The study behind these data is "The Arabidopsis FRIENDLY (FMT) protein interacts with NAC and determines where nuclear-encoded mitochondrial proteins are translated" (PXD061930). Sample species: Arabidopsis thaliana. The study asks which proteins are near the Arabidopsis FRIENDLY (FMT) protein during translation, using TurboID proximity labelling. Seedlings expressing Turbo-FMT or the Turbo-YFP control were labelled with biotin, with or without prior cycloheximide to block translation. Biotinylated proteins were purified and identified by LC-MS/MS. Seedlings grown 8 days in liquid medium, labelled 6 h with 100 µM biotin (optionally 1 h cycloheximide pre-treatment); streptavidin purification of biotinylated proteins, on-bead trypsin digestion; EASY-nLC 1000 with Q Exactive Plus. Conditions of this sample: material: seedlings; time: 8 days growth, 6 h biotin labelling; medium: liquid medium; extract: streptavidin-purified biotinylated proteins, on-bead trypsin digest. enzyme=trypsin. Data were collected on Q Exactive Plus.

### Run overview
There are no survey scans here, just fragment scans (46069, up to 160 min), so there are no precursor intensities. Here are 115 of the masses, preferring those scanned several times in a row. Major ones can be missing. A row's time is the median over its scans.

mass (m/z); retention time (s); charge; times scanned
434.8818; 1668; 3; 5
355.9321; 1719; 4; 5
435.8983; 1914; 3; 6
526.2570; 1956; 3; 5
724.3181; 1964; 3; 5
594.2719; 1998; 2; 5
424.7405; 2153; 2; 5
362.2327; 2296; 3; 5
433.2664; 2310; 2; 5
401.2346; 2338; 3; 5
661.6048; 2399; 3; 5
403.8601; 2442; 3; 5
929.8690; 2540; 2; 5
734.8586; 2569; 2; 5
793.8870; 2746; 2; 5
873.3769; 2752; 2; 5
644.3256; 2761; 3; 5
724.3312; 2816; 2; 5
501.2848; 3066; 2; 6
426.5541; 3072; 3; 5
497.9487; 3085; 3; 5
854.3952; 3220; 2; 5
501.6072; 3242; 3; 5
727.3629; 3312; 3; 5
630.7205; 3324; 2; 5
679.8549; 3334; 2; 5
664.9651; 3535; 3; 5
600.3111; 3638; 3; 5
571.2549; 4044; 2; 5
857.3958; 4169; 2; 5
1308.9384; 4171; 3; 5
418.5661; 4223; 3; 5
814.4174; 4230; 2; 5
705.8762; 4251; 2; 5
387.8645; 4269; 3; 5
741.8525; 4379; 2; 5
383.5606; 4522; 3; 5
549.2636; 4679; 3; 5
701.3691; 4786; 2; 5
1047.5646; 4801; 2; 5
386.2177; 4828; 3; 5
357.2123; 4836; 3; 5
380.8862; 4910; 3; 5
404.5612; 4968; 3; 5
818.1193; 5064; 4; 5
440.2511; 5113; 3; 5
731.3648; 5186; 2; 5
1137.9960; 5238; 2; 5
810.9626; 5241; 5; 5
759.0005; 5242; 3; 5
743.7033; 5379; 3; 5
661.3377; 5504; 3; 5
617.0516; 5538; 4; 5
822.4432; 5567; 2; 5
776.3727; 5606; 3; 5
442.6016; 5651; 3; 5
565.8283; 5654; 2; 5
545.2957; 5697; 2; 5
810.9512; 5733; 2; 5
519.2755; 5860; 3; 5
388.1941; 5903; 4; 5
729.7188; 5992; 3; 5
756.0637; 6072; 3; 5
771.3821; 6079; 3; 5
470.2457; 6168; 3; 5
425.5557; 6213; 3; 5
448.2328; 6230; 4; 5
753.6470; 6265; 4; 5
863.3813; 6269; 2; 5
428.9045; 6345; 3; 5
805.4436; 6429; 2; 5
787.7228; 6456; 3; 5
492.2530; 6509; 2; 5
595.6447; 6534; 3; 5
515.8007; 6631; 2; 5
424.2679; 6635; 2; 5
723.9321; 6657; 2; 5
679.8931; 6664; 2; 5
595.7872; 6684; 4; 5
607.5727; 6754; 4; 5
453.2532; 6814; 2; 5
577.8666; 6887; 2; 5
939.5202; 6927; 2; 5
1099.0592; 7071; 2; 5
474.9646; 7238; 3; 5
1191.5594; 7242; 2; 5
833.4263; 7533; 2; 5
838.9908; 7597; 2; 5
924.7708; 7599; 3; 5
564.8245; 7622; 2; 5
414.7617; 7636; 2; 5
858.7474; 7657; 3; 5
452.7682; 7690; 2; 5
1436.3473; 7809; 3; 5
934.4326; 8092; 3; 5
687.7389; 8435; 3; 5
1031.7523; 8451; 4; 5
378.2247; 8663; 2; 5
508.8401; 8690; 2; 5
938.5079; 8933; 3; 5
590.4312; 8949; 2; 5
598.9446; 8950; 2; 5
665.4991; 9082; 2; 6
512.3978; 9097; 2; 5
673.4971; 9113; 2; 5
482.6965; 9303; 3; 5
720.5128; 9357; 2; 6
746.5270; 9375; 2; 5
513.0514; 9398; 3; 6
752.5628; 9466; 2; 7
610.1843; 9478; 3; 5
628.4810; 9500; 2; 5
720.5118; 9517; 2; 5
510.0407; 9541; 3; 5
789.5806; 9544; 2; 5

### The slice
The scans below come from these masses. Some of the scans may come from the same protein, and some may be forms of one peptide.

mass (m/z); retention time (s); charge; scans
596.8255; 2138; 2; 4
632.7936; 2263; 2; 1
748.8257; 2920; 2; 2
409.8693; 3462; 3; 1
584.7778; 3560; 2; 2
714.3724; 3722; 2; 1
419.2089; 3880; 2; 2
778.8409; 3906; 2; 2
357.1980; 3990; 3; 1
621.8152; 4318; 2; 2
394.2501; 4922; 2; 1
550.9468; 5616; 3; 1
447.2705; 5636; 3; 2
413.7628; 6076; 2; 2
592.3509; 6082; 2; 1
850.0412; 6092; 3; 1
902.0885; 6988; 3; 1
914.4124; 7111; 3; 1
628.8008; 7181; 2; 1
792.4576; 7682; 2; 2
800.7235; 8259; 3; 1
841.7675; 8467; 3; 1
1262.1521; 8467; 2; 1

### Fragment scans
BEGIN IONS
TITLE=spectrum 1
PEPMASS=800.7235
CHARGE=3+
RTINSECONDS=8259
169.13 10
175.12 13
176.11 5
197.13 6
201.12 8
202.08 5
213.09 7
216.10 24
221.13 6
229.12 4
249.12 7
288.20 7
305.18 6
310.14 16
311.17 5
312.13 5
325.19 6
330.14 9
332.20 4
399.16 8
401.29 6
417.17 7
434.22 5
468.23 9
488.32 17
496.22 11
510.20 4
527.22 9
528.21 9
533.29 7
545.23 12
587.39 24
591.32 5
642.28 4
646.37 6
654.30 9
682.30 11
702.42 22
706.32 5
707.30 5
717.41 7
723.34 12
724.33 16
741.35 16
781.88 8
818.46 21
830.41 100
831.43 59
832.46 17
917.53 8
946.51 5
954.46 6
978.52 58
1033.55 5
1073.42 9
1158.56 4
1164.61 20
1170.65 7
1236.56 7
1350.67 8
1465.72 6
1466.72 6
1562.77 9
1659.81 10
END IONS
ID: NTNSQPVPPDWWFEDVSILR (prob. 99%)
Identified fragments: 169.13 = internal PV-CO | 175.12 = y1 | 197.13 = internal PV | 201.12 = internal SI | 202.08 = internal NS | 213.09 = internal PD | 216.10 = b2 | 288.20 = y2 | 310.14 = internal PPD | 312.13 = b3-H2O | 325.19 = internal QPV | 330.14 = b3 | 399.16 = b4-H2O | 401.29 = y3 | 417.17 = b4 | 488.32 = y4 | 496.22 = internal PPDW | 527.22 = b5-H2O | 528.21 = b5-NH3 | 545.23 = b5 | 587.39 = y5 | 642.28 = b6 | 682.30 = internal PPDWW | 702.42 = y6 | 723.34 = b7-H2O | 724.33 = b7-NH3 | 741.35 = b7 | 781.88 = y12 2+ | 830.41 = y13 2+ | 978.52 = y8 | 1164.61 = y9 | 1236.56 = b11 | 1350.67 = y10 | 1465.72 = y11 | 1466.72 = y11 isotope | 1562.77 = y12 | 1659.81 = y13
Looks chimeric with: FTEIDKLVSYGTEVTAIVETGK, charge 3, m/z 800.76; its peaks: 249.12 = b2 | 305.18 = y3 | 434.22 = y4 | 533.29 = y5 | 646.37 = y6 | 717.41 = y7 | 818.46 = y8 | 917.53 = y9 | 1033.55 = b9

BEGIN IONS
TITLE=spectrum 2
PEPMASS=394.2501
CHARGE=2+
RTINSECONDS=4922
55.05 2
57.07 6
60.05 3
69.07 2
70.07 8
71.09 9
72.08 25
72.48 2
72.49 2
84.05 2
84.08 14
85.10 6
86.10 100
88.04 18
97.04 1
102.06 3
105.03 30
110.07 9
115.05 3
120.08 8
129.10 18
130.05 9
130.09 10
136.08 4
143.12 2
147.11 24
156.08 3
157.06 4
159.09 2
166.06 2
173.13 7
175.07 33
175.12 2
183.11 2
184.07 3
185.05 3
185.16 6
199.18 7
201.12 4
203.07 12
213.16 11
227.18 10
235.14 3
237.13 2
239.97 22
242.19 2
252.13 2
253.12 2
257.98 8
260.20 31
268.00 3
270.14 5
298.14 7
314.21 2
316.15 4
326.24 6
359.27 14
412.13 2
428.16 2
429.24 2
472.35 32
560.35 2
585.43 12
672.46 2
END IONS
ID: DSILVLK (prob. 98%)
Identified fragments: 60.05 = S immonium | 72.08 = V immonium | 84.08 = K-NH3 immonium | 86.10 = L/I immonium | 88.04 = a1 | 129.10 = y1-H2O | 130.09 = y1-NH3 | 147.11 = y1 | 173.13 = internal SI-CO | 175.07 = a2 | 183.11 = internal SI-H2O | 185.05 = b2-H2O | 185.16 = internal LV-CO | 199.18 = internal IL-CO | 201.12 = internal SI | 203.07 = b2 | 213.16 = internal LV | 227.18 = internal IL | 242.19 = y2-H2O | 260.20 = y2 | 298.14 = b3-H2O | 314.21 = internal SIL | 316.15 = b3 | 326.24 = internal ILV | 359.27 = y3 | 429.24 = b4 | 472.35 = y4 | 585.43 = y5 | 672.46 = y6

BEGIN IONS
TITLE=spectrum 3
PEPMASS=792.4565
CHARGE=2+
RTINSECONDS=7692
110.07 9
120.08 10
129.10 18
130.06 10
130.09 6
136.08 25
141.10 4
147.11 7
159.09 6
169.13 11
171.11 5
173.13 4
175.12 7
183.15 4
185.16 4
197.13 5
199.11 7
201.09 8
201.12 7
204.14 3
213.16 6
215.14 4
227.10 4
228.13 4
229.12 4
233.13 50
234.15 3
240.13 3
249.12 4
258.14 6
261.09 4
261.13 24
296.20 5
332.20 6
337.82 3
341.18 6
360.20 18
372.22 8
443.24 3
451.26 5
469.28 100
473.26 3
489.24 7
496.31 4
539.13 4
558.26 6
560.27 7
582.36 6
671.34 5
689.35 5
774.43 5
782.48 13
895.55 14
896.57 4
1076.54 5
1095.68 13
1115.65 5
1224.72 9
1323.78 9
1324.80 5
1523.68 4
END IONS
ID: M(ox)IVESLISIIPPQK (prob. 99%)
Identified fragments: 129.10 = y1-H2O | 130.09 = y1-NH3 | 147.11 = y1 | 173.13 = internal SL-CO | 185.16 = internal IV-CO | 197.13 = b2-CH4SO | 201.12 = internal SL | 213.16 = internal IV | 229.12 = internal VE | 233.13 = a2 | 258.14 = y2-NH3 | 261.13 = b2 | 296.20 = b3-CH4SO | 332.20 = a3 | 360.20 = b3 | 372.22 = y3 | 451.26 = y4-H2O | 469.28 = y4 | 489.24 = b4 | 496.31 = y9-NH3 2+ | 558.26 = b5-H2O | 582.36 = y5 | 671.34 = b6-H2O | 689.35 = b6 | 782.48 = y7 | 895.55 = y8 | 1095.68 = y10 | 1115.65 = b10 | 1224.72 = y11 | 1323.78 = y12

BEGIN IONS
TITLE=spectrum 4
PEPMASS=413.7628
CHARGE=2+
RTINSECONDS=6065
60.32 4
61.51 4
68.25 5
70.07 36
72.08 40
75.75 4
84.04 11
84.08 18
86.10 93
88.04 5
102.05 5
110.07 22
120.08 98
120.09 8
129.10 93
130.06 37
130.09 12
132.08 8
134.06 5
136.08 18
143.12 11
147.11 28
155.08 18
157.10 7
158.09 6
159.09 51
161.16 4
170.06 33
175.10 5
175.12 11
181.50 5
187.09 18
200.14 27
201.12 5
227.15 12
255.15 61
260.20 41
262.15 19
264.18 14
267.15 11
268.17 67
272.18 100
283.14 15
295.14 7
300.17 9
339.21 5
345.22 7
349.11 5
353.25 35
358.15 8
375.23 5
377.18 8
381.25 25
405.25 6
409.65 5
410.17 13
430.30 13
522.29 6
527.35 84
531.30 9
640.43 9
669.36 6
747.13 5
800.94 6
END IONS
ID: WLPGLIK (prob. 99%)
Identified fragments: 70.07 = P immonium | 84.08 = K-NH3 immonium | 86.10 = L/I immonium | 129.10 = y1-H2O | 130.09 = y1-NH3 | 147.11 = y1 | 159.09 = W immonium | 260.20 = y2 | 264.18 = y5 2+ | 268.17 = internal LPG | 272.18 = a2 | 300.17 = b2 | 381.25 = internal LPGL | 405.25 = precursor-NH3 2+ | 430.30 = y4 | 527.35 = y5 | 640.43 = y6

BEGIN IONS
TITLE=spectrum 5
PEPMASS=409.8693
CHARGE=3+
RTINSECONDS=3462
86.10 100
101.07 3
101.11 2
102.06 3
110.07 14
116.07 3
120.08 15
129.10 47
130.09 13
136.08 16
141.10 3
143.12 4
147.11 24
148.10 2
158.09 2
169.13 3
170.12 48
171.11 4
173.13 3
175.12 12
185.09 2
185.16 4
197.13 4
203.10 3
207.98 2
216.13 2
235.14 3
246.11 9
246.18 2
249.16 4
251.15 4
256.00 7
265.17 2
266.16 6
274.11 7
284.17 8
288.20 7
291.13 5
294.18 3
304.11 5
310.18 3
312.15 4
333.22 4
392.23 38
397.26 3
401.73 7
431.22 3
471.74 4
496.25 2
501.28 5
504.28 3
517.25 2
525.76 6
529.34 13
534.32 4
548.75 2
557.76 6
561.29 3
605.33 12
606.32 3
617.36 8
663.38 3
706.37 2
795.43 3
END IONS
ID: IGDM(ox)NFHLHK (prob. 99%)
Identified fragments: 86.10 = L/I immonium | 101.11 = K immonium | 110.07 = H immonium | 120.08 = F immonium | 129.10 = y1-H2O | 130.09 = y1-NH3 | 143.12 = a2 | 147.11 = y1 | 171.11 = b2 | 266.16 = y2-H2O | 284.17 = y2 | 397.26 = y3 | 471.74 = y7 2+ | 525.76 = y9-CH4SO 2+ | 534.32 = y4 | 548.75 = y9-H2O 2+ | 557.76 = y9 2+ | 795.43 = y6

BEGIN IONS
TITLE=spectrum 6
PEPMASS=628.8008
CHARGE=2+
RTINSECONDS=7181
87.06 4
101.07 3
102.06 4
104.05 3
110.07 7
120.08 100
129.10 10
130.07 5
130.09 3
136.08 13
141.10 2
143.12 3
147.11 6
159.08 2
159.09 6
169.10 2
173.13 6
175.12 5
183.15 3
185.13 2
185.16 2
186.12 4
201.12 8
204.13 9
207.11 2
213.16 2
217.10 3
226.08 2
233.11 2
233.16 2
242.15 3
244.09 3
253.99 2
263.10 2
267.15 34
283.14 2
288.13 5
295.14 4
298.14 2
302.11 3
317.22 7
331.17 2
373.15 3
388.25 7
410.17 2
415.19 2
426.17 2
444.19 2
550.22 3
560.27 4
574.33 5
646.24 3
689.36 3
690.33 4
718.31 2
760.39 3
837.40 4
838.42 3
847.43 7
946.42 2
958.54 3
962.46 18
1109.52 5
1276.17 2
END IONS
ID: FFDSADWALGK (prob. 99%)
Identified fragments: 120.08 = F immonium | 129.10 = y1-H2O | 130.09 = y1-NH3 | 147.11 = y1 | 159.08 = internal SA | 159.09 = W immonium | 185.13 = internal AL | 186.12 = y2-H2O | 204.13 = y2 | 242.15 = internal ALG | 263.10 = internal FD | 267.15 = a2 | 295.14 = b2 | 302.11 = internal DW | 317.22 = y3 | 373.15 = internal ADW | 388.25 = y4 | 410.17 = b3 | 444.19 = internal ADWA | 574.33 = y5 | 689.36 = y6 | 760.39 = y7 | 847.43 = y8 | 962.46 = y9 | 1109.52 = y10

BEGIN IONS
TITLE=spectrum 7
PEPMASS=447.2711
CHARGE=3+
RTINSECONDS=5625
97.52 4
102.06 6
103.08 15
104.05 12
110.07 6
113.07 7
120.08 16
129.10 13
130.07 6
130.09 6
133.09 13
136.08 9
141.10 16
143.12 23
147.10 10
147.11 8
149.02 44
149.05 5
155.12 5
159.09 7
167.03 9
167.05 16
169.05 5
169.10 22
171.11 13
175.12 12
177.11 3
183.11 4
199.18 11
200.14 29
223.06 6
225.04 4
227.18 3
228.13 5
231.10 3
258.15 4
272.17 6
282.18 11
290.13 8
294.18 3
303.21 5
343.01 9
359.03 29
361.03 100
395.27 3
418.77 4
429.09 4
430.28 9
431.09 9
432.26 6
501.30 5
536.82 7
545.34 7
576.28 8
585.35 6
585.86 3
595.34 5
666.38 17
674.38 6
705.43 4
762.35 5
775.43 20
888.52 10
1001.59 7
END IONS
ID: VAPALITELEKR (prob. 99%)
Identified fragments: 102.06 = E immonium | 143.12 = a2 | 171.11 = b2 | 175.12 = y1 | 303.21 = y2 | 432.26 = y3 | 501.30 = y8 2+ | 536.82 = y9 2+ | 545.34 = y4 | 585.35 = y10 2+ | 674.38 = y5 | 775.43 = y6 | 888.52 = y7 | 1001.59 = y8

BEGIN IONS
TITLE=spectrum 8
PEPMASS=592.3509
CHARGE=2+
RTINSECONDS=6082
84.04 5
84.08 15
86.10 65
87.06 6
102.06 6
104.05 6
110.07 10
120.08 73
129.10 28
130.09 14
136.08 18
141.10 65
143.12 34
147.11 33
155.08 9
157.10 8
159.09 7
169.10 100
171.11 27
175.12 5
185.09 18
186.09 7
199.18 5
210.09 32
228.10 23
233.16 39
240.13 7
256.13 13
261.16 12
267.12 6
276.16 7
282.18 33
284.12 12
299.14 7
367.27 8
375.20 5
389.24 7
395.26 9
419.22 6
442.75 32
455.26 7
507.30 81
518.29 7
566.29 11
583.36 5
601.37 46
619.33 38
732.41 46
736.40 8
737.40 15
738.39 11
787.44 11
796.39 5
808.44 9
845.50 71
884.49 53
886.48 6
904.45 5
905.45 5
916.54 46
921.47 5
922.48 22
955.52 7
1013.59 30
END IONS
Compared with scan 7, the neutral mass is about 156.10 Da lighter. Recurring here: that scan's b2. Shifted by that mass: that scan's y2 to 147.11 (y1 here), y3 to 276.16 (y2 here), y4 to 389.24 (y3 here), y5 to 518.29 (y4 here), y6 to 619.33 (y5 here).
ID: VAPALITELEK (prob. 99%)
Identified fragments: 84.04 = E-H2O immonium | 84.08 = K-NH3 immonium | 86.10 = L/I immonium | 102.06 = E immonium | 129.10 = y1-H2O | 130.09 = y1-NH3 | 143.12 = a2 | 147.11 = y1 | 171.11 = b2 | 240.13 = internal APA | 276.16 = y2 | 282.18 = internal PAL | 389.24 = y3 | 395.26 = internal PALI | 507.30 = y9 2+ | 518.29 = y4 | 619.33 = y5 | 732.41 = y6 | 845.50 = y7 | 916.54 = y8 | 1013.59 = y9
Looks chimeric with: FLNAGIFGNTK, charge 2, m/z 591.32; its peaks: 261.16 = b2 | 375.20 = b3 | 419.22 = y4 | 566.29 = y5 | 736.40 = y7 | 921.47 = y9

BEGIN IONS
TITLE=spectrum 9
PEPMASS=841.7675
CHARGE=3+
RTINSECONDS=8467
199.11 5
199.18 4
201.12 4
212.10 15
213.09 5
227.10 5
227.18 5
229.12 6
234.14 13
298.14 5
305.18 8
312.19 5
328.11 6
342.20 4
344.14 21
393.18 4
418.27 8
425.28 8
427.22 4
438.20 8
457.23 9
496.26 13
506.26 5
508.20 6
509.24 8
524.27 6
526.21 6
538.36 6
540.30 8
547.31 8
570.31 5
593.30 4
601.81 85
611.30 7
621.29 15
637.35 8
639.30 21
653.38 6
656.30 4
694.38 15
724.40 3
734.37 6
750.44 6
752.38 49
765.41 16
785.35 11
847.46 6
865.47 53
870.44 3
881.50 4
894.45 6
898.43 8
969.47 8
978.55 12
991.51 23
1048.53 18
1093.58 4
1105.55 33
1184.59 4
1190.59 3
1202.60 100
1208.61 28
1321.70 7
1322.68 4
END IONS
ID: DPDPTILILDDLPGGPEAFELASK (prob. 99%)
Identified fragments: 199.11 = internal PT | 199.18 = internal IL-CO | 201.12 = y4-NH3 2+ | 212.10 = internal PGG | 213.09 = b2 | 227.10 = internal PE | 227.18 = internal IL | 229.12 = internal LD | 234.14 = y2 | 298.14 = internal PEA | 305.18 = y3 | 312.19 = internal PTI | 328.11 = b3 | 342.20 = internal ILD | 344.14 = internal LDD | 418.27 = y4 | 425.28 = internal PTIL | 427.22 = internal DPTI | 438.20 = internal PGGPE | 457.23 = internal ILDD | 496.26 = y9 2+ | 508.20 = b5-H2O | 509.24 = internal PGGPEA | 524.27 = internal PDPTI | 526.21 = b5 | 538.36 = internal PTILI | 547.31 = y5 | 593.30 = y12-NH3 2+ | 601.81 = y12 2+ | 611.30 = a6 | 621.29 = b6-H2O | 637.35 = internal PDPTIL | 639.30 = b6 | 694.38 = y6 | 734.37 = b7-H2O | 752.38 = b7 | 765.41 = y7 | 847.46 = b8-H2O | 865.47 = b8 | 894.45 = y8 | 978.55 = b9 | 991.51 = y9 | 1048.53 = y10 | 1093.58 = b10 | 1105.55 = y11 | 1184.59 = y12-H2O | 1190.59 = b11-H2O | 1202.60 = y12 | 1208.61 = b11 | 1321.70 = b12

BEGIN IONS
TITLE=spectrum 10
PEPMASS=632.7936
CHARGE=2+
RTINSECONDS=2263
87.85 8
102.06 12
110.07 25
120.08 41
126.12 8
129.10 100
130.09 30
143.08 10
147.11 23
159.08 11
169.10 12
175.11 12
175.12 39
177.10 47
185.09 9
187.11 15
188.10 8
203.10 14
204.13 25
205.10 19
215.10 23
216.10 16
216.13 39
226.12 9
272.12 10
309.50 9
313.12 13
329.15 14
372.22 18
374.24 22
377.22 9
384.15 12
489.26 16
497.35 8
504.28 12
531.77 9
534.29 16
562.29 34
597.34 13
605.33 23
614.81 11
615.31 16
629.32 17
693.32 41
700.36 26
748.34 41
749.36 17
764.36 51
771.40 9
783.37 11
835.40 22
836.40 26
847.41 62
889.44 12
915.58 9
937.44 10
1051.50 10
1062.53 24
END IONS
ID: VDNTAAGM(ox)N(deam)GLGK (prob. 99%)
Identified fragments: 129.10 = y1-H2O | 130.09 = y1-NH3 | 147.11 = y1 | 187.11 = a2 | 204.13 = y2 | 215.10 = b2 | 329.15 = b3 | 374.24 = y4 | 489.26 = y5 | 629.32 = y7-CH4SO | 693.32 = y7 | 700.36 = y8-CH4SO | 764.36 = y8 | 771.40 = y9-CH4SO | 835.40 = y9

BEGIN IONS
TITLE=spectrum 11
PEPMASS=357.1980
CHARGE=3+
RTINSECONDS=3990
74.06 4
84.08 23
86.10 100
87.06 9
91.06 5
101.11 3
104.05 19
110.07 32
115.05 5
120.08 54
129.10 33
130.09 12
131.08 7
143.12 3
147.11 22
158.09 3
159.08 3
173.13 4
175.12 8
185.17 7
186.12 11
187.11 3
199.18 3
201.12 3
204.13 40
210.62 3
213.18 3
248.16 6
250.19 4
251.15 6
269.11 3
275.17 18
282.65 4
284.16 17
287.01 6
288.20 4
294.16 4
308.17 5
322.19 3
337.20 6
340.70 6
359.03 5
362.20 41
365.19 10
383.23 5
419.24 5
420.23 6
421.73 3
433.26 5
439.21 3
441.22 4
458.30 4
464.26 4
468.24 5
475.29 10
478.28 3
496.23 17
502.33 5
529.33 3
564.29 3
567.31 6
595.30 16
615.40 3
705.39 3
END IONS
ID: GGLHMVLSAGK (prob. 99%)
Identified fragments: 74.06 = y1 2+ | 84.08 = K-NH3 immonium | 86.10 = L/I immonium | 87.06 = a2 | 101.11 = K immonium | 104.05 = M immonium | 110.07 = H immonium | 115.05 = b2 | 129.10 = y1-H2O | 130.09 = y1-NH3 | 131.08 = internal SA-CO | 147.11 = y1 | 159.08 = internal SA | 173.13 = internal LS-CO | 186.12 = y2-H2O | 187.11 = y2-NH3 | 201.12 = internal LS | 204.13 = y2 | 251.15 = internal LH | 269.11 = internal HM | 275.17 = y3 | 308.17 = internal GLH | 337.20 = a4 | 362.20 = y4 | 365.19 = b4 | 421.73 = y8 2+ | 439.21 = internal GLHM | 468.24 = a5 | 475.29 = y5 | 478.28 = y9 2+ | 496.23 = b5 | 567.31 = a6 | 595.30 = b6 | 705.39 = y7

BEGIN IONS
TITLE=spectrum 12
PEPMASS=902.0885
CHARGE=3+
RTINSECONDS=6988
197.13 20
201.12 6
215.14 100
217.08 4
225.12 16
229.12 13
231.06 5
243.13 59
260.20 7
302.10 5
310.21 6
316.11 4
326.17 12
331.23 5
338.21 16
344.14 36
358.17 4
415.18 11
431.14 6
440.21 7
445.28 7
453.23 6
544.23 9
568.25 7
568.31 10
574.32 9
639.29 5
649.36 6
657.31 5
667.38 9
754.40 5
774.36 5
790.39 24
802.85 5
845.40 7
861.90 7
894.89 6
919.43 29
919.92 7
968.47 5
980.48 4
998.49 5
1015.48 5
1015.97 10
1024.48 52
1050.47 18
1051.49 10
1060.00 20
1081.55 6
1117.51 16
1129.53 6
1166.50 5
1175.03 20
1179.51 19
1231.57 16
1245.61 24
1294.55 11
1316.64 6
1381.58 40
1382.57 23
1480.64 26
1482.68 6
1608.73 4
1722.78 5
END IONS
ID: EIIDDAPIDNKVSDEMESEENAIK (prob. 99%)
Identified fragments: 201.12 = internal ID-CO | 215.14 = a2 | 217.08 = internal ES | 225.12 = b2-H2O | 229.12 = internal ID | 231.06 = internal DD | 243.13 = b2 | 260.20 = y2 | 302.10 = internal DDA | 326.17 = internal PID | 331.23 = y3 | 338.21 = b3-H2O | 344.14 = internal IDD | 415.18 = internal IDDA | 440.21 = internal PIDN | 445.28 = y4 | 453.23 = b4-H2O | 568.31 = internal PIDNK | 574.32 = y5 | 639.29 = b6-H2O | 657.31 = b6 | 667.38 = internal PIDNKV | 790.39 = y7 | 861.90 = y15 2+ | 919.43 = y8 | 1015.48 = y18-H2O 2+ | 1015.97 = y18-NH3 2+ | 1024.48 = y18 2+ | 1050.47 = y9 | 1051.49 = y19-NH3 2+ | 1060.00 = y19 2+ | 1117.51 = y20 2+ | 1166.50 = y21-NH3 2+ | 1175.03 = y21 2+ | 1179.51 = y10 | 1231.57 = y22 2+ | 1294.55 = y11 | 1381.58 = y12 | 1480.64 = y13 | 1608.73 = y14 | 1722.78 = y15

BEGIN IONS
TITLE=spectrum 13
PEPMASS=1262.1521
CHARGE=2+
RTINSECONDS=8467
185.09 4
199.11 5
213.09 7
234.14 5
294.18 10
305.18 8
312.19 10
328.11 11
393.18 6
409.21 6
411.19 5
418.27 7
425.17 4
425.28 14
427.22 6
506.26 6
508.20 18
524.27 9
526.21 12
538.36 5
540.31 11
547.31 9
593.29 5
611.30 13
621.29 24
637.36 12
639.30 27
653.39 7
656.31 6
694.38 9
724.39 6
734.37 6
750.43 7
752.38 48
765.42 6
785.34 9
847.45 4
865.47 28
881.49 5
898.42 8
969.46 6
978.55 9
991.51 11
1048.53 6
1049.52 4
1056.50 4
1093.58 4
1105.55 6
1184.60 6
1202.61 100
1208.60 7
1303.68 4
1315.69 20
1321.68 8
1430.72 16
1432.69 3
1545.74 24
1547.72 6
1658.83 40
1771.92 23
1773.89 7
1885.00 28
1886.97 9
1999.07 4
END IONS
Same neutral mass as scan 9, at another charge and at about the same time. Recurring here: that scan's y3, y4, y5, y6, y9, y10, y11 and y12.
ID: DPDPTILILDDLPGGPEAFELASK (prob. 99%)
Identified fragments: 185.09 = a2 | 199.11 = internal PT | 213.09 = b2 | 234.14 = y2 | 294.18 = internal PTI-H2O | 305.18 = y3 | 312.19 = internal PTI | 328.11 = b3 | 411.19 = internal PDPT | 418.27 = y4 | 425.17 = b4 | 425.28 = internal PTIL | 427.22 = internal DPTI | 508.20 = b5-H2O | 524.27 = internal PDPTI | 526.21 = b5 | 538.36 = internal PTILI | 547.31 = y5 | 593.29 = y12-NH3 2+ | 611.30 = a6 | 621.29 = b6-H2O | 637.36 = internal PDPTIL | 639.30 = b6 | 694.38 = y6 | 724.39 = a7 | 734.37 = b7-H2O | 752.38 = b7 | 847.45 = b8-H2O | 865.47 = b8 | 978.55 = b9 | 991.51 = y9 | 1048.53 = y10 | 1093.58 = b10 | 1105.55 = y11 | 1184.60 = y12-H2O | 1202.61 = y12 | 1208.60 = b11 | 1303.68 = b12-H2O | 1315.69 = y13 | 1321.68 = b12 | 1430.72 = y14 | 1545.74 = y15 | 1658.83 = y16 | 1771.92 = y17 | 1885.00 = y18

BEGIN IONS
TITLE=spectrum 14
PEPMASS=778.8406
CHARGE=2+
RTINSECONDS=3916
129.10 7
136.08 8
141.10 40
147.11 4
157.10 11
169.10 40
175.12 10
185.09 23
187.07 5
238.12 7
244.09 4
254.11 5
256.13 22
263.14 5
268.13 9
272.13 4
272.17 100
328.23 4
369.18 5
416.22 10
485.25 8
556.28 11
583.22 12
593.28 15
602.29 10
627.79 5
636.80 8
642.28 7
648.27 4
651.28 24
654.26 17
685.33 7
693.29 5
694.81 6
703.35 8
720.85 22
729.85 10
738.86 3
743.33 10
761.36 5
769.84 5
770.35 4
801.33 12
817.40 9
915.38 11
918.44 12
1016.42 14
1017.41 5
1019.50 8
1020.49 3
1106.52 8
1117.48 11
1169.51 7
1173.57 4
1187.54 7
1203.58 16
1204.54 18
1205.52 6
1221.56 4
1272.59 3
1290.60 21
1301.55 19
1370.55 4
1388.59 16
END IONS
ID: APSPSTTNFAGSS(ph)PR (prob. 95%)
Identified fragments: 141.10 = a2 | 157.10 = internal PS-CO | 169.10 = b2 | 175.12 = y1 | 185.09 = internal PS | 238.12 = b3-H2O | 254.11 = internal SPS-H2O | 256.13 = b3 | 272.13 = internal SPS | 272.17 = y2 | 369.18 = internal PSPS | 485.25 = y5-H3PO4 | 556.28 = y6-H3PO4 | 583.22 = y5 | 602.29 = y12-H3PO4 2+ | 642.28 = y12-H2O 2+ | 651.28 = y12 2+ | 654.26 = y6 | 694.81 = y13 2+ | 703.35 = y7-H3PO4 | 729.85 = precursor-H3PO4 2+ | 743.33 = y14 2+ | 769.84 = precursor-H2O 2+ | 801.33 = y7 | 817.40 = y8-H3PO4 | 915.38 = y8 | 918.44 = y9-H3PO4 | 1016.42 = y9 | 1019.50 = y10-H3PO4 | 1106.52 = y11-H3PO4 | 1117.48 = y10 | 1187.54 = b13-H3PO4 | 1203.58 = y12-H3PO4 | 1290.60 = y13-H3PO4 | 1301.55 = y12 | 1370.55 = y13-H2O | 1388.59 = y13

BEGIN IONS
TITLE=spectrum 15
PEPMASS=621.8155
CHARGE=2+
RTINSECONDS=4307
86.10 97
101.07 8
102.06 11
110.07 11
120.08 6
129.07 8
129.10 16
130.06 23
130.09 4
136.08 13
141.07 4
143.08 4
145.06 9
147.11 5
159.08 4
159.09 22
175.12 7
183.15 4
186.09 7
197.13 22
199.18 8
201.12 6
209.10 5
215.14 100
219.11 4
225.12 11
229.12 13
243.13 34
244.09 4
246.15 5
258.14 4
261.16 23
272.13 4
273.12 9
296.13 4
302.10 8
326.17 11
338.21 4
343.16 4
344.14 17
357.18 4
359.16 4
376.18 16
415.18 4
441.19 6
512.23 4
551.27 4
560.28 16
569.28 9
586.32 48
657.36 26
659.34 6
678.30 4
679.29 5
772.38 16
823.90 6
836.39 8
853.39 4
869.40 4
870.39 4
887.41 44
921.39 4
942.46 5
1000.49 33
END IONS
ID: EIIDDAPIDNK (prob. 99%)
Identified fragments: 86.10 = L/I immonium | 102.06 = a1 | 129.10 = y1-H2O | 130.09 = y1-NH3 | 147.11 = y1 | 201.12 = internal ID-CO | 215.14 = a2 | 225.12 = b2-H2O | 229.12 = internal ID | 243.13 = b2 | 261.16 = y2 | 302.10 = internal DDA | 326.17 = internal PID | 338.21 = b3-H2O | 343.16 = internal IDN | 344.14 = internal IDD | 359.16 = y3-NH3 | 376.18 = y3 | 415.18 = internal IDDA | 586.32 = y5 | 657.36 = y6 | 772.38 = y7 | 869.40 = y8-H2O | 870.39 = y8-NH3 | 887.41 = y8 | 1000.49 = y9

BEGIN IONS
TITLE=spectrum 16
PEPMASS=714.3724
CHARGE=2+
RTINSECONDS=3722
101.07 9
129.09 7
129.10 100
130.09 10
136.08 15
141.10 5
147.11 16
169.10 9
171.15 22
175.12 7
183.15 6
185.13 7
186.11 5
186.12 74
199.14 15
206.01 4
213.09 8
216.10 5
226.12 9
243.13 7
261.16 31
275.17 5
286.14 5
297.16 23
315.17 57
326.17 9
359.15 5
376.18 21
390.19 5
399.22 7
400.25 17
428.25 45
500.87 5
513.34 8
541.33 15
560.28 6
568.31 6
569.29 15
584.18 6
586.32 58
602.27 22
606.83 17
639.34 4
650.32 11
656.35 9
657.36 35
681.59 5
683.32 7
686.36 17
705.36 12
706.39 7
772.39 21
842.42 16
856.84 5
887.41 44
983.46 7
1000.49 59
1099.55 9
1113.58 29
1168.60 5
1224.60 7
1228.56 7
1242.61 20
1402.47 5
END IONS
Against scan 15, the neutral mass is about 185.11 Da heavier. Recurring here: scan 15's y1, y2, y3, y5, y6, y7, y8 and y9. Moved by the same mass: scan 15's b2 to 428.25 (b4 here).
ID: GKEIIDDAPIDNK (prob. 99%)
Identified fragments: 129.10 = y1-H2O | 130.09 = y1-NH3 | 147.11 = y1 | 169.10 = b2-NH3 | 186.12 = b2 | 243.13 = internal EI | 261.16 = y2 | 297.16 = b3-H2O | 315.17 = b3 | 326.17 = internal PID | 359.15 = y3-NH3 | 376.18 = y3 | 400.25 = a4 | 428.25 = b4 | 513.34 = a5 | 541.33 = b5 | 568.31 = y5-H2O | 569.29 = y5-NH3 | 586.32 = y5 | 639.34 = b6-NH3 | 656.35 = b6 | 657.36 = y6 | 705.36 = precursor-H2O 2+ | 772.39 = y7 | 842.42 = b8 | 887.41 = y8 | 983.46 = y9-NH3 | 1000.49 = y9 | 1113.58 = y10 | 1224.60 = y11-H2O | 1242.61 = y11

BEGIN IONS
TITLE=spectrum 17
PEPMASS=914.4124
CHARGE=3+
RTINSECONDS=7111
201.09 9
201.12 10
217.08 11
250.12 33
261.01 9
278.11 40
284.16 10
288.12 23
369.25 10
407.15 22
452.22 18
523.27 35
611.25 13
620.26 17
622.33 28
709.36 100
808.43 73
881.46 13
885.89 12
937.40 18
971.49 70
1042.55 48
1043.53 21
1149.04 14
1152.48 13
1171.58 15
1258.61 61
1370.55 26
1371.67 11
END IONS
ID: NYESGKEESQSMISEAYVSVANYR (prob. 90%)
Identified fragments: 201.09 = internal EA | 201.12 = internal IS | 217.08 = internal ES | 250.12 = a2 | 278.11 = b2 | 288.12 = internal SEA | 407.15 = b3 | 452.22 = y3 | 523.27 = y4 | 611.25 = b11-H2O 2+ | 620.26 = b11 2+ | 622.33 = y5 | 709.36 = y6 | 808.43 = y7 | 885.89 = b16 2+ | 937.40 = b8 | 971.49 = y8 | 1042.55 = y9 | 1152.48 = b10 | 1171.58 = y10 | 1258.61 = y11 | 1370.55 = b12 | 1371.67 = y12

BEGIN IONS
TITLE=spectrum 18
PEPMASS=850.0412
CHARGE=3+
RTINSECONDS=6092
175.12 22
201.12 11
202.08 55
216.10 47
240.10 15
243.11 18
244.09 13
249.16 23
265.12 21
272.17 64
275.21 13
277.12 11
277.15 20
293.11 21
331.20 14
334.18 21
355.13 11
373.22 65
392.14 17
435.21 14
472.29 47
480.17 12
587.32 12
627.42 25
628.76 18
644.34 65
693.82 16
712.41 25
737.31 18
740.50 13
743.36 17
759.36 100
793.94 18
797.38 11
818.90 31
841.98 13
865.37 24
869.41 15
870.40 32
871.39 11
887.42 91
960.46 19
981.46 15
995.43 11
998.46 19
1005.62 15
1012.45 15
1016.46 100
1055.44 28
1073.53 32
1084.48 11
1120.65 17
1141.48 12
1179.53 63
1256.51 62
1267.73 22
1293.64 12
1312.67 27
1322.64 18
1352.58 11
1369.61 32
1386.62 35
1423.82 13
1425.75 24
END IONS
ID: SNYDKEQFEDLYEQDGDVTPR (prob. 99%)
Identified fragments: 175.12 = y1 | 201.12 = internal VT | 202.08 = b2 | 216.10 = internal QD-CO | 244.09 = internal QD | 249.16 = internal LY-CO | 265.12 = internal YE-CO | 272.17 = y2 | 277.12 = internal FE | 277.15 = internal LY | 293.11 = internal YE | 373.22 = y3 | 392.14 = internal FED | 435.21 = y8-H2O 2+ | 472.29 = y4 | 480.17 = b4 | 587.32 = y5 | 628.76 = b10 2+ | 644.34 = y6 | 737.31 = b6 | 759.36 = y7 | 865.37 = b7 | 869.41 = y8-H2O | 870.40 = y8-NH3 | 887.42 = y8 | 998.46 = y9-H2O | 1016.46 = y9 | 1141.48 = b9 | 1179.53 = y10 | 1256.51 = b10

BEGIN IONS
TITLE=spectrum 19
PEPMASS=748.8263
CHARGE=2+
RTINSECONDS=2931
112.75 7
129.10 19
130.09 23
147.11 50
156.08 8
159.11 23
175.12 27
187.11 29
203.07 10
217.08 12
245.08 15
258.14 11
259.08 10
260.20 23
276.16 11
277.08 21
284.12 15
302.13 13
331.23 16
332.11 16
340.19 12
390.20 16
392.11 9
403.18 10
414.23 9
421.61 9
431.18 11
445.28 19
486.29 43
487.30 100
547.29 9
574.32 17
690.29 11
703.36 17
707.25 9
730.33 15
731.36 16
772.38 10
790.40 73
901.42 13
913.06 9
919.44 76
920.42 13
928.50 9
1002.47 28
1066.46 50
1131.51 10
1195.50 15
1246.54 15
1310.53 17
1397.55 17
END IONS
Relative to scan 12, this peptide measures about 1207.61 Da lighter. The peaks in common include that scan's y2, y3, y4, y5, y7 and y8.
ID: VSDEM(ox)ESEENAIK (prob. 99%)
Identified fragments: 129.10 = y1-H2O | 130.09 = y1-NH3 | 147.11 = y1 | 159.11 = a2 | 187.11 = b2 | 203.07 = internal SD | 217.08 = internal ES | 245.08 = internal DE | 259.08 = internal EM(ox)-H2O | 260.20 = y2 | 277.08 = internal EM(ox) | 284.12 = b3-H2O | 302.13 = b3 | 331.23 = y3 | 332.11 = internal SDE | 392.11 = internal DEM(ox) | 403.18 = a4 | 431.18 = b4 | 445.28 = y4 | 574.32 = y5 | 690.29 = y12-H2O 2+ | 703.36 = y6 | 707.25 = b6 | 772.38 = y7-H2O | 790.40 = y7 | 901.42 = y8-H2O | 919.44 = y8 | 1002.47 = y9-CH4SO | 1066.46 = y9 | 1131.51 = y10-CH4SO | 1195.50 = y10 | 1246.54 = y11-CH4SO | 1310.53 = y11 | 1397.55 = y12

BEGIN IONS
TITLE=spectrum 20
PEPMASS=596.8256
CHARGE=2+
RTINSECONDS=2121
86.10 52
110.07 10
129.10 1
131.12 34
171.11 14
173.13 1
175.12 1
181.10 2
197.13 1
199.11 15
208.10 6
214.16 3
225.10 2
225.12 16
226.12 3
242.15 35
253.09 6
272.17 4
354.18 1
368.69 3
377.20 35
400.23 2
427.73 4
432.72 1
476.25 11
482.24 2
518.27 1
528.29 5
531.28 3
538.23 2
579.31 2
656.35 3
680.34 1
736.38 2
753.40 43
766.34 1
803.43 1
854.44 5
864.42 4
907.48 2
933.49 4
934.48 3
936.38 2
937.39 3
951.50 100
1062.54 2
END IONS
ID: LQPTPQQQPR (prob. 99%)
Identified fragments: 86.10 = L/I immonium | 171.11 = internal PT-CO | 175.12 = y1 | 181.10 = internal PT-H2O | 199.11 = internal PT | 214.16 = a2 | 225.12 = b2-NH3 | 226.12 = internal QP | 242.15 = b2 | 272.17 = y2 | 354.18 = internal PQQ | 368.69 = y6-NH3 2+ | 377.20 = y6 2+ | 400.23 = y3 | 427.73 = y7 2+ | 476.25 = y8 2+ | 482.24 = internal PQQQ | 528.29 = y4 | 531.28 = y9-H2O 2+ | 656.35 = y5 | 680.34 = internal PTPQQQ | 736.38 = y6-NH3 | 753.40 = y6 | 854.44 = y7 | 933.49 = y8-H2O | 934.48 = y8-NH3 | 951.50 = y8 | 1062.54 = y9-NH3

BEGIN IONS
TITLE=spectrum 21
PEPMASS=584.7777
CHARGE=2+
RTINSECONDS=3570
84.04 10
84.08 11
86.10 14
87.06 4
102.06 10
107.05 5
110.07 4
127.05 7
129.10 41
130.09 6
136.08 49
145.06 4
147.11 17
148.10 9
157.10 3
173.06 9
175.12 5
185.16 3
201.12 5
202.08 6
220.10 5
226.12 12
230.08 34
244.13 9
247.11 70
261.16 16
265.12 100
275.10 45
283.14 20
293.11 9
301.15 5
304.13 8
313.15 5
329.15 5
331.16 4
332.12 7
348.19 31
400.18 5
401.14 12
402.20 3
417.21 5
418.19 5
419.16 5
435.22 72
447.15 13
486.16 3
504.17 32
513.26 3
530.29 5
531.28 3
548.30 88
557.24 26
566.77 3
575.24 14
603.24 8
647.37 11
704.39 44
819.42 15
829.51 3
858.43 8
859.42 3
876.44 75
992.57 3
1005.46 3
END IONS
ID: EYGDGVLSSNK (prob. 99%)
Identified fragments: 84.04 = E-H2O immonium | 84.08 = K-NH3 immonium | 86.10 = L/I immonium | 87.06 = N immonium | 102.06 = a1 | 129.10 = y1-H2O | 130.09 = y1-NH3 | 136.08 = Y immonium | 145.06 = internal GD-CO | 147.11 = y1 | 157.10 = internal GV | 173.06 = internal GD | 201.12 = internal LS | 230.08 = internal GDG | 244.13 = y2-NH3 | 261.16 = y2 | 265.12 = a2 | 275.10 = b2-H2O | 293.11 = b2 | 329.15 = internal GDGV | 331.16 = y3-NH3 | 332.12 = b3-H2O | 348.19 = y3 | 402.20 = internal LSSN | 417.21 = y4-H2O | 418.19 = y4-NH3 | 435.22 = y4 | 447.15 = b4-H2O | 504.17 = b5-H2O | 530.29 = y5-H2O | 531.28 = y5-NH3 | 548.30 = y5 | 603.24 = b6-H2O | 647.37 = y6 | 704.39 = y7 | 819.42 = y8 | 858.43 = y9-H2O | 859.42 = y9-NH3 | 876.44 = y9

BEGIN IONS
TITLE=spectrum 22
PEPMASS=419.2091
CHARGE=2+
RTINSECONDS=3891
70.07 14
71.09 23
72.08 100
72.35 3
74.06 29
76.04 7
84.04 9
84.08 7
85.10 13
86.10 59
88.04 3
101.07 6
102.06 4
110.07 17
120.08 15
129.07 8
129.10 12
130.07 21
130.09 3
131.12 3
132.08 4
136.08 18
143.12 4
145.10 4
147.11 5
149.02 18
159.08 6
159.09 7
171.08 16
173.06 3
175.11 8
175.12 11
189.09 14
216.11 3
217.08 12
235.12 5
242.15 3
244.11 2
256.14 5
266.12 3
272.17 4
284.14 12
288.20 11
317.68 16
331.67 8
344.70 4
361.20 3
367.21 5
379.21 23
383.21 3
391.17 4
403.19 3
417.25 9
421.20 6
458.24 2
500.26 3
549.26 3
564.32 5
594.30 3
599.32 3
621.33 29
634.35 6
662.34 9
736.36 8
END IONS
ID: TDGFELR (prob. 99%)
Identified fragments: 74.06 = a1 | 84.04 = E-H2O immonium | 86.10 = L/I immonium | 88.04 = D immonium | 102.06 = E immonium | 120.08 = F immonium | 175.12 = y1 | 189.09 = a2 | 217.08 = b2 | 288.20 = y2 | 417.25 = y3 | 564.32 = y4 | 621.33 = y5 | 736.36 = y6

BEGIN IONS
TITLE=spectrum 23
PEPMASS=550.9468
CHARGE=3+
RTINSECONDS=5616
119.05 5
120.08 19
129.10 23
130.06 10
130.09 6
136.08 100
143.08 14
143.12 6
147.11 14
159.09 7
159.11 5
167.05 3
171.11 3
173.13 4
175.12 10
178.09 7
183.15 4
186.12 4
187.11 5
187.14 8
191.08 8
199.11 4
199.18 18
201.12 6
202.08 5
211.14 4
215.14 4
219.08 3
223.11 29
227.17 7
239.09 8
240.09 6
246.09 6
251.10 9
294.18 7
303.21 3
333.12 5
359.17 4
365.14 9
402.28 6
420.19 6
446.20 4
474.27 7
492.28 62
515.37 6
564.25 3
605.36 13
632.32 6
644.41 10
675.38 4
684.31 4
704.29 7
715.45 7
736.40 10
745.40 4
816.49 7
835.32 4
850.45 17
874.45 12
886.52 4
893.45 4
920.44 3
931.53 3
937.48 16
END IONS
ID: KGEMEEMTAELVKR (prob. 90%)
Identified fragments: 175.12 = y1 | 186.12 = b2 | 303.21 = y2 | 402.28 = y3 | 446.20 = b4 | 474.27 = y8 2+ | 515.37 = y4 | 644.41 = y5 | 704.29 = b6 | 715.45 = y6 | 816.49 = y7
Looks chimeric with: YSNMIPTFK, charge 2, m/z 550.78; its peaks: 147.11 = y1 | 251.10 = b2 | 294.18 = y2 | 365.14 = b3 | 492.28 = y4 | 605.36 = y5 | 736.40 = y6 | 850.45 = y7 | 937.48 = y8

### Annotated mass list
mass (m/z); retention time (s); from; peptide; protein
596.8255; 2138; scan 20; LQPTPQQQPR; hypothetical protein (A0A7G2E7P8)
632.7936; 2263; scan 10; VDNTAAGM(ox)N(deam)GLGK; EXO70B1
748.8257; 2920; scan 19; VSDEM(ox)ESEENAIK; hypothetical protein (A0A7G2E7P8)
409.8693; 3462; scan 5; IGDM(ox)NFHLHK; RPT3
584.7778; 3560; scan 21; EYGDGVLSSNK; RPT3
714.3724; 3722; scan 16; GKEIIDDAPIDNK; hypothetical protein (A0A7G2E7P8)
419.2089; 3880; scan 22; TDGFELR; RPT3
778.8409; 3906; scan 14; APSPSTTNFAGSS(ph)PR; RPT3
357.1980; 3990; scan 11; GGLHMVLSAGK; RPT3
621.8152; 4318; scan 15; EIIDDAPIDNK; hypothetical protein (A0A7G2E7P8)
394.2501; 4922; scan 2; DSILVLK; RPT3 (or a close relative)
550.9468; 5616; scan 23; KGEMEEMTAELVKR; Phospholipase-like protein (PEARLI 4) family protein (A0A1P8B5D8)
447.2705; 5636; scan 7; VAPALITELEKR; RPT3
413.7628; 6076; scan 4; WLPGLIK; RPT3
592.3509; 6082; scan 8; VAPALITELEK; RPT3
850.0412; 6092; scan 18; SNYDKEQFEDLYEQDGDVTPR; Phospholipase-like protein (PEARLI 4) family protein (A0A1P8B5D8)
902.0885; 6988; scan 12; EIIDDAPIDNKVSDEMESEENAIK; hypothetical protein (A0A7G2E7P8)
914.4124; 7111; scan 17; NYESGKEESQSMISEAYVSVANYR; Phospholipase-like protein (PEARLI 4) family protein (A0A1P8B5D8)
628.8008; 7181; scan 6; FFDSADWALGK; hypothetical protein (A0A7G2E7P8)
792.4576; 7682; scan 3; M(ox)IVESLISIIPPQK; RPT3
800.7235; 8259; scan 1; NTNSQPVPPDWWFEDVSILR; RPT3
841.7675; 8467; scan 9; DPDPTILILDDLPGGPEAFELASK; RPT3
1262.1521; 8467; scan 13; DPDPTILILDDLPGGPEAFELASK; RPT3

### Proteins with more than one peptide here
- Scans 1, 2, 3, 4, 5, 7, 8, 9, 11, 13, 14, 21 and 22: 12 peptides of Root phototropism protein 3 (RPT3, Q9FMF5). These scans cover residues 20-30, 36-42, 60-69, 88-111, 164-170, 211-225, 241-260, 292-298, 342-352, 375-388 and 408-419 of its 746 residues. 1 of the peptides could also come from a close relative.
- Scans 6, 12, 15, 16, 19 and 20: 6 peptides of hypothetical protein (AT9943_LOCUS5059, A0A7G2E7P8). These scans cover residues 518-543, 565-575 and 592-601 of its 649 residues.
- Scans 17, 18 and 23: 3 peptides of Phospholipase-like protein (PEARLI 4) family protein (At4g38550, A0A1P8B5D8). These scans cover residues 214-234, 449-472 and 585-598 of its 649 residues.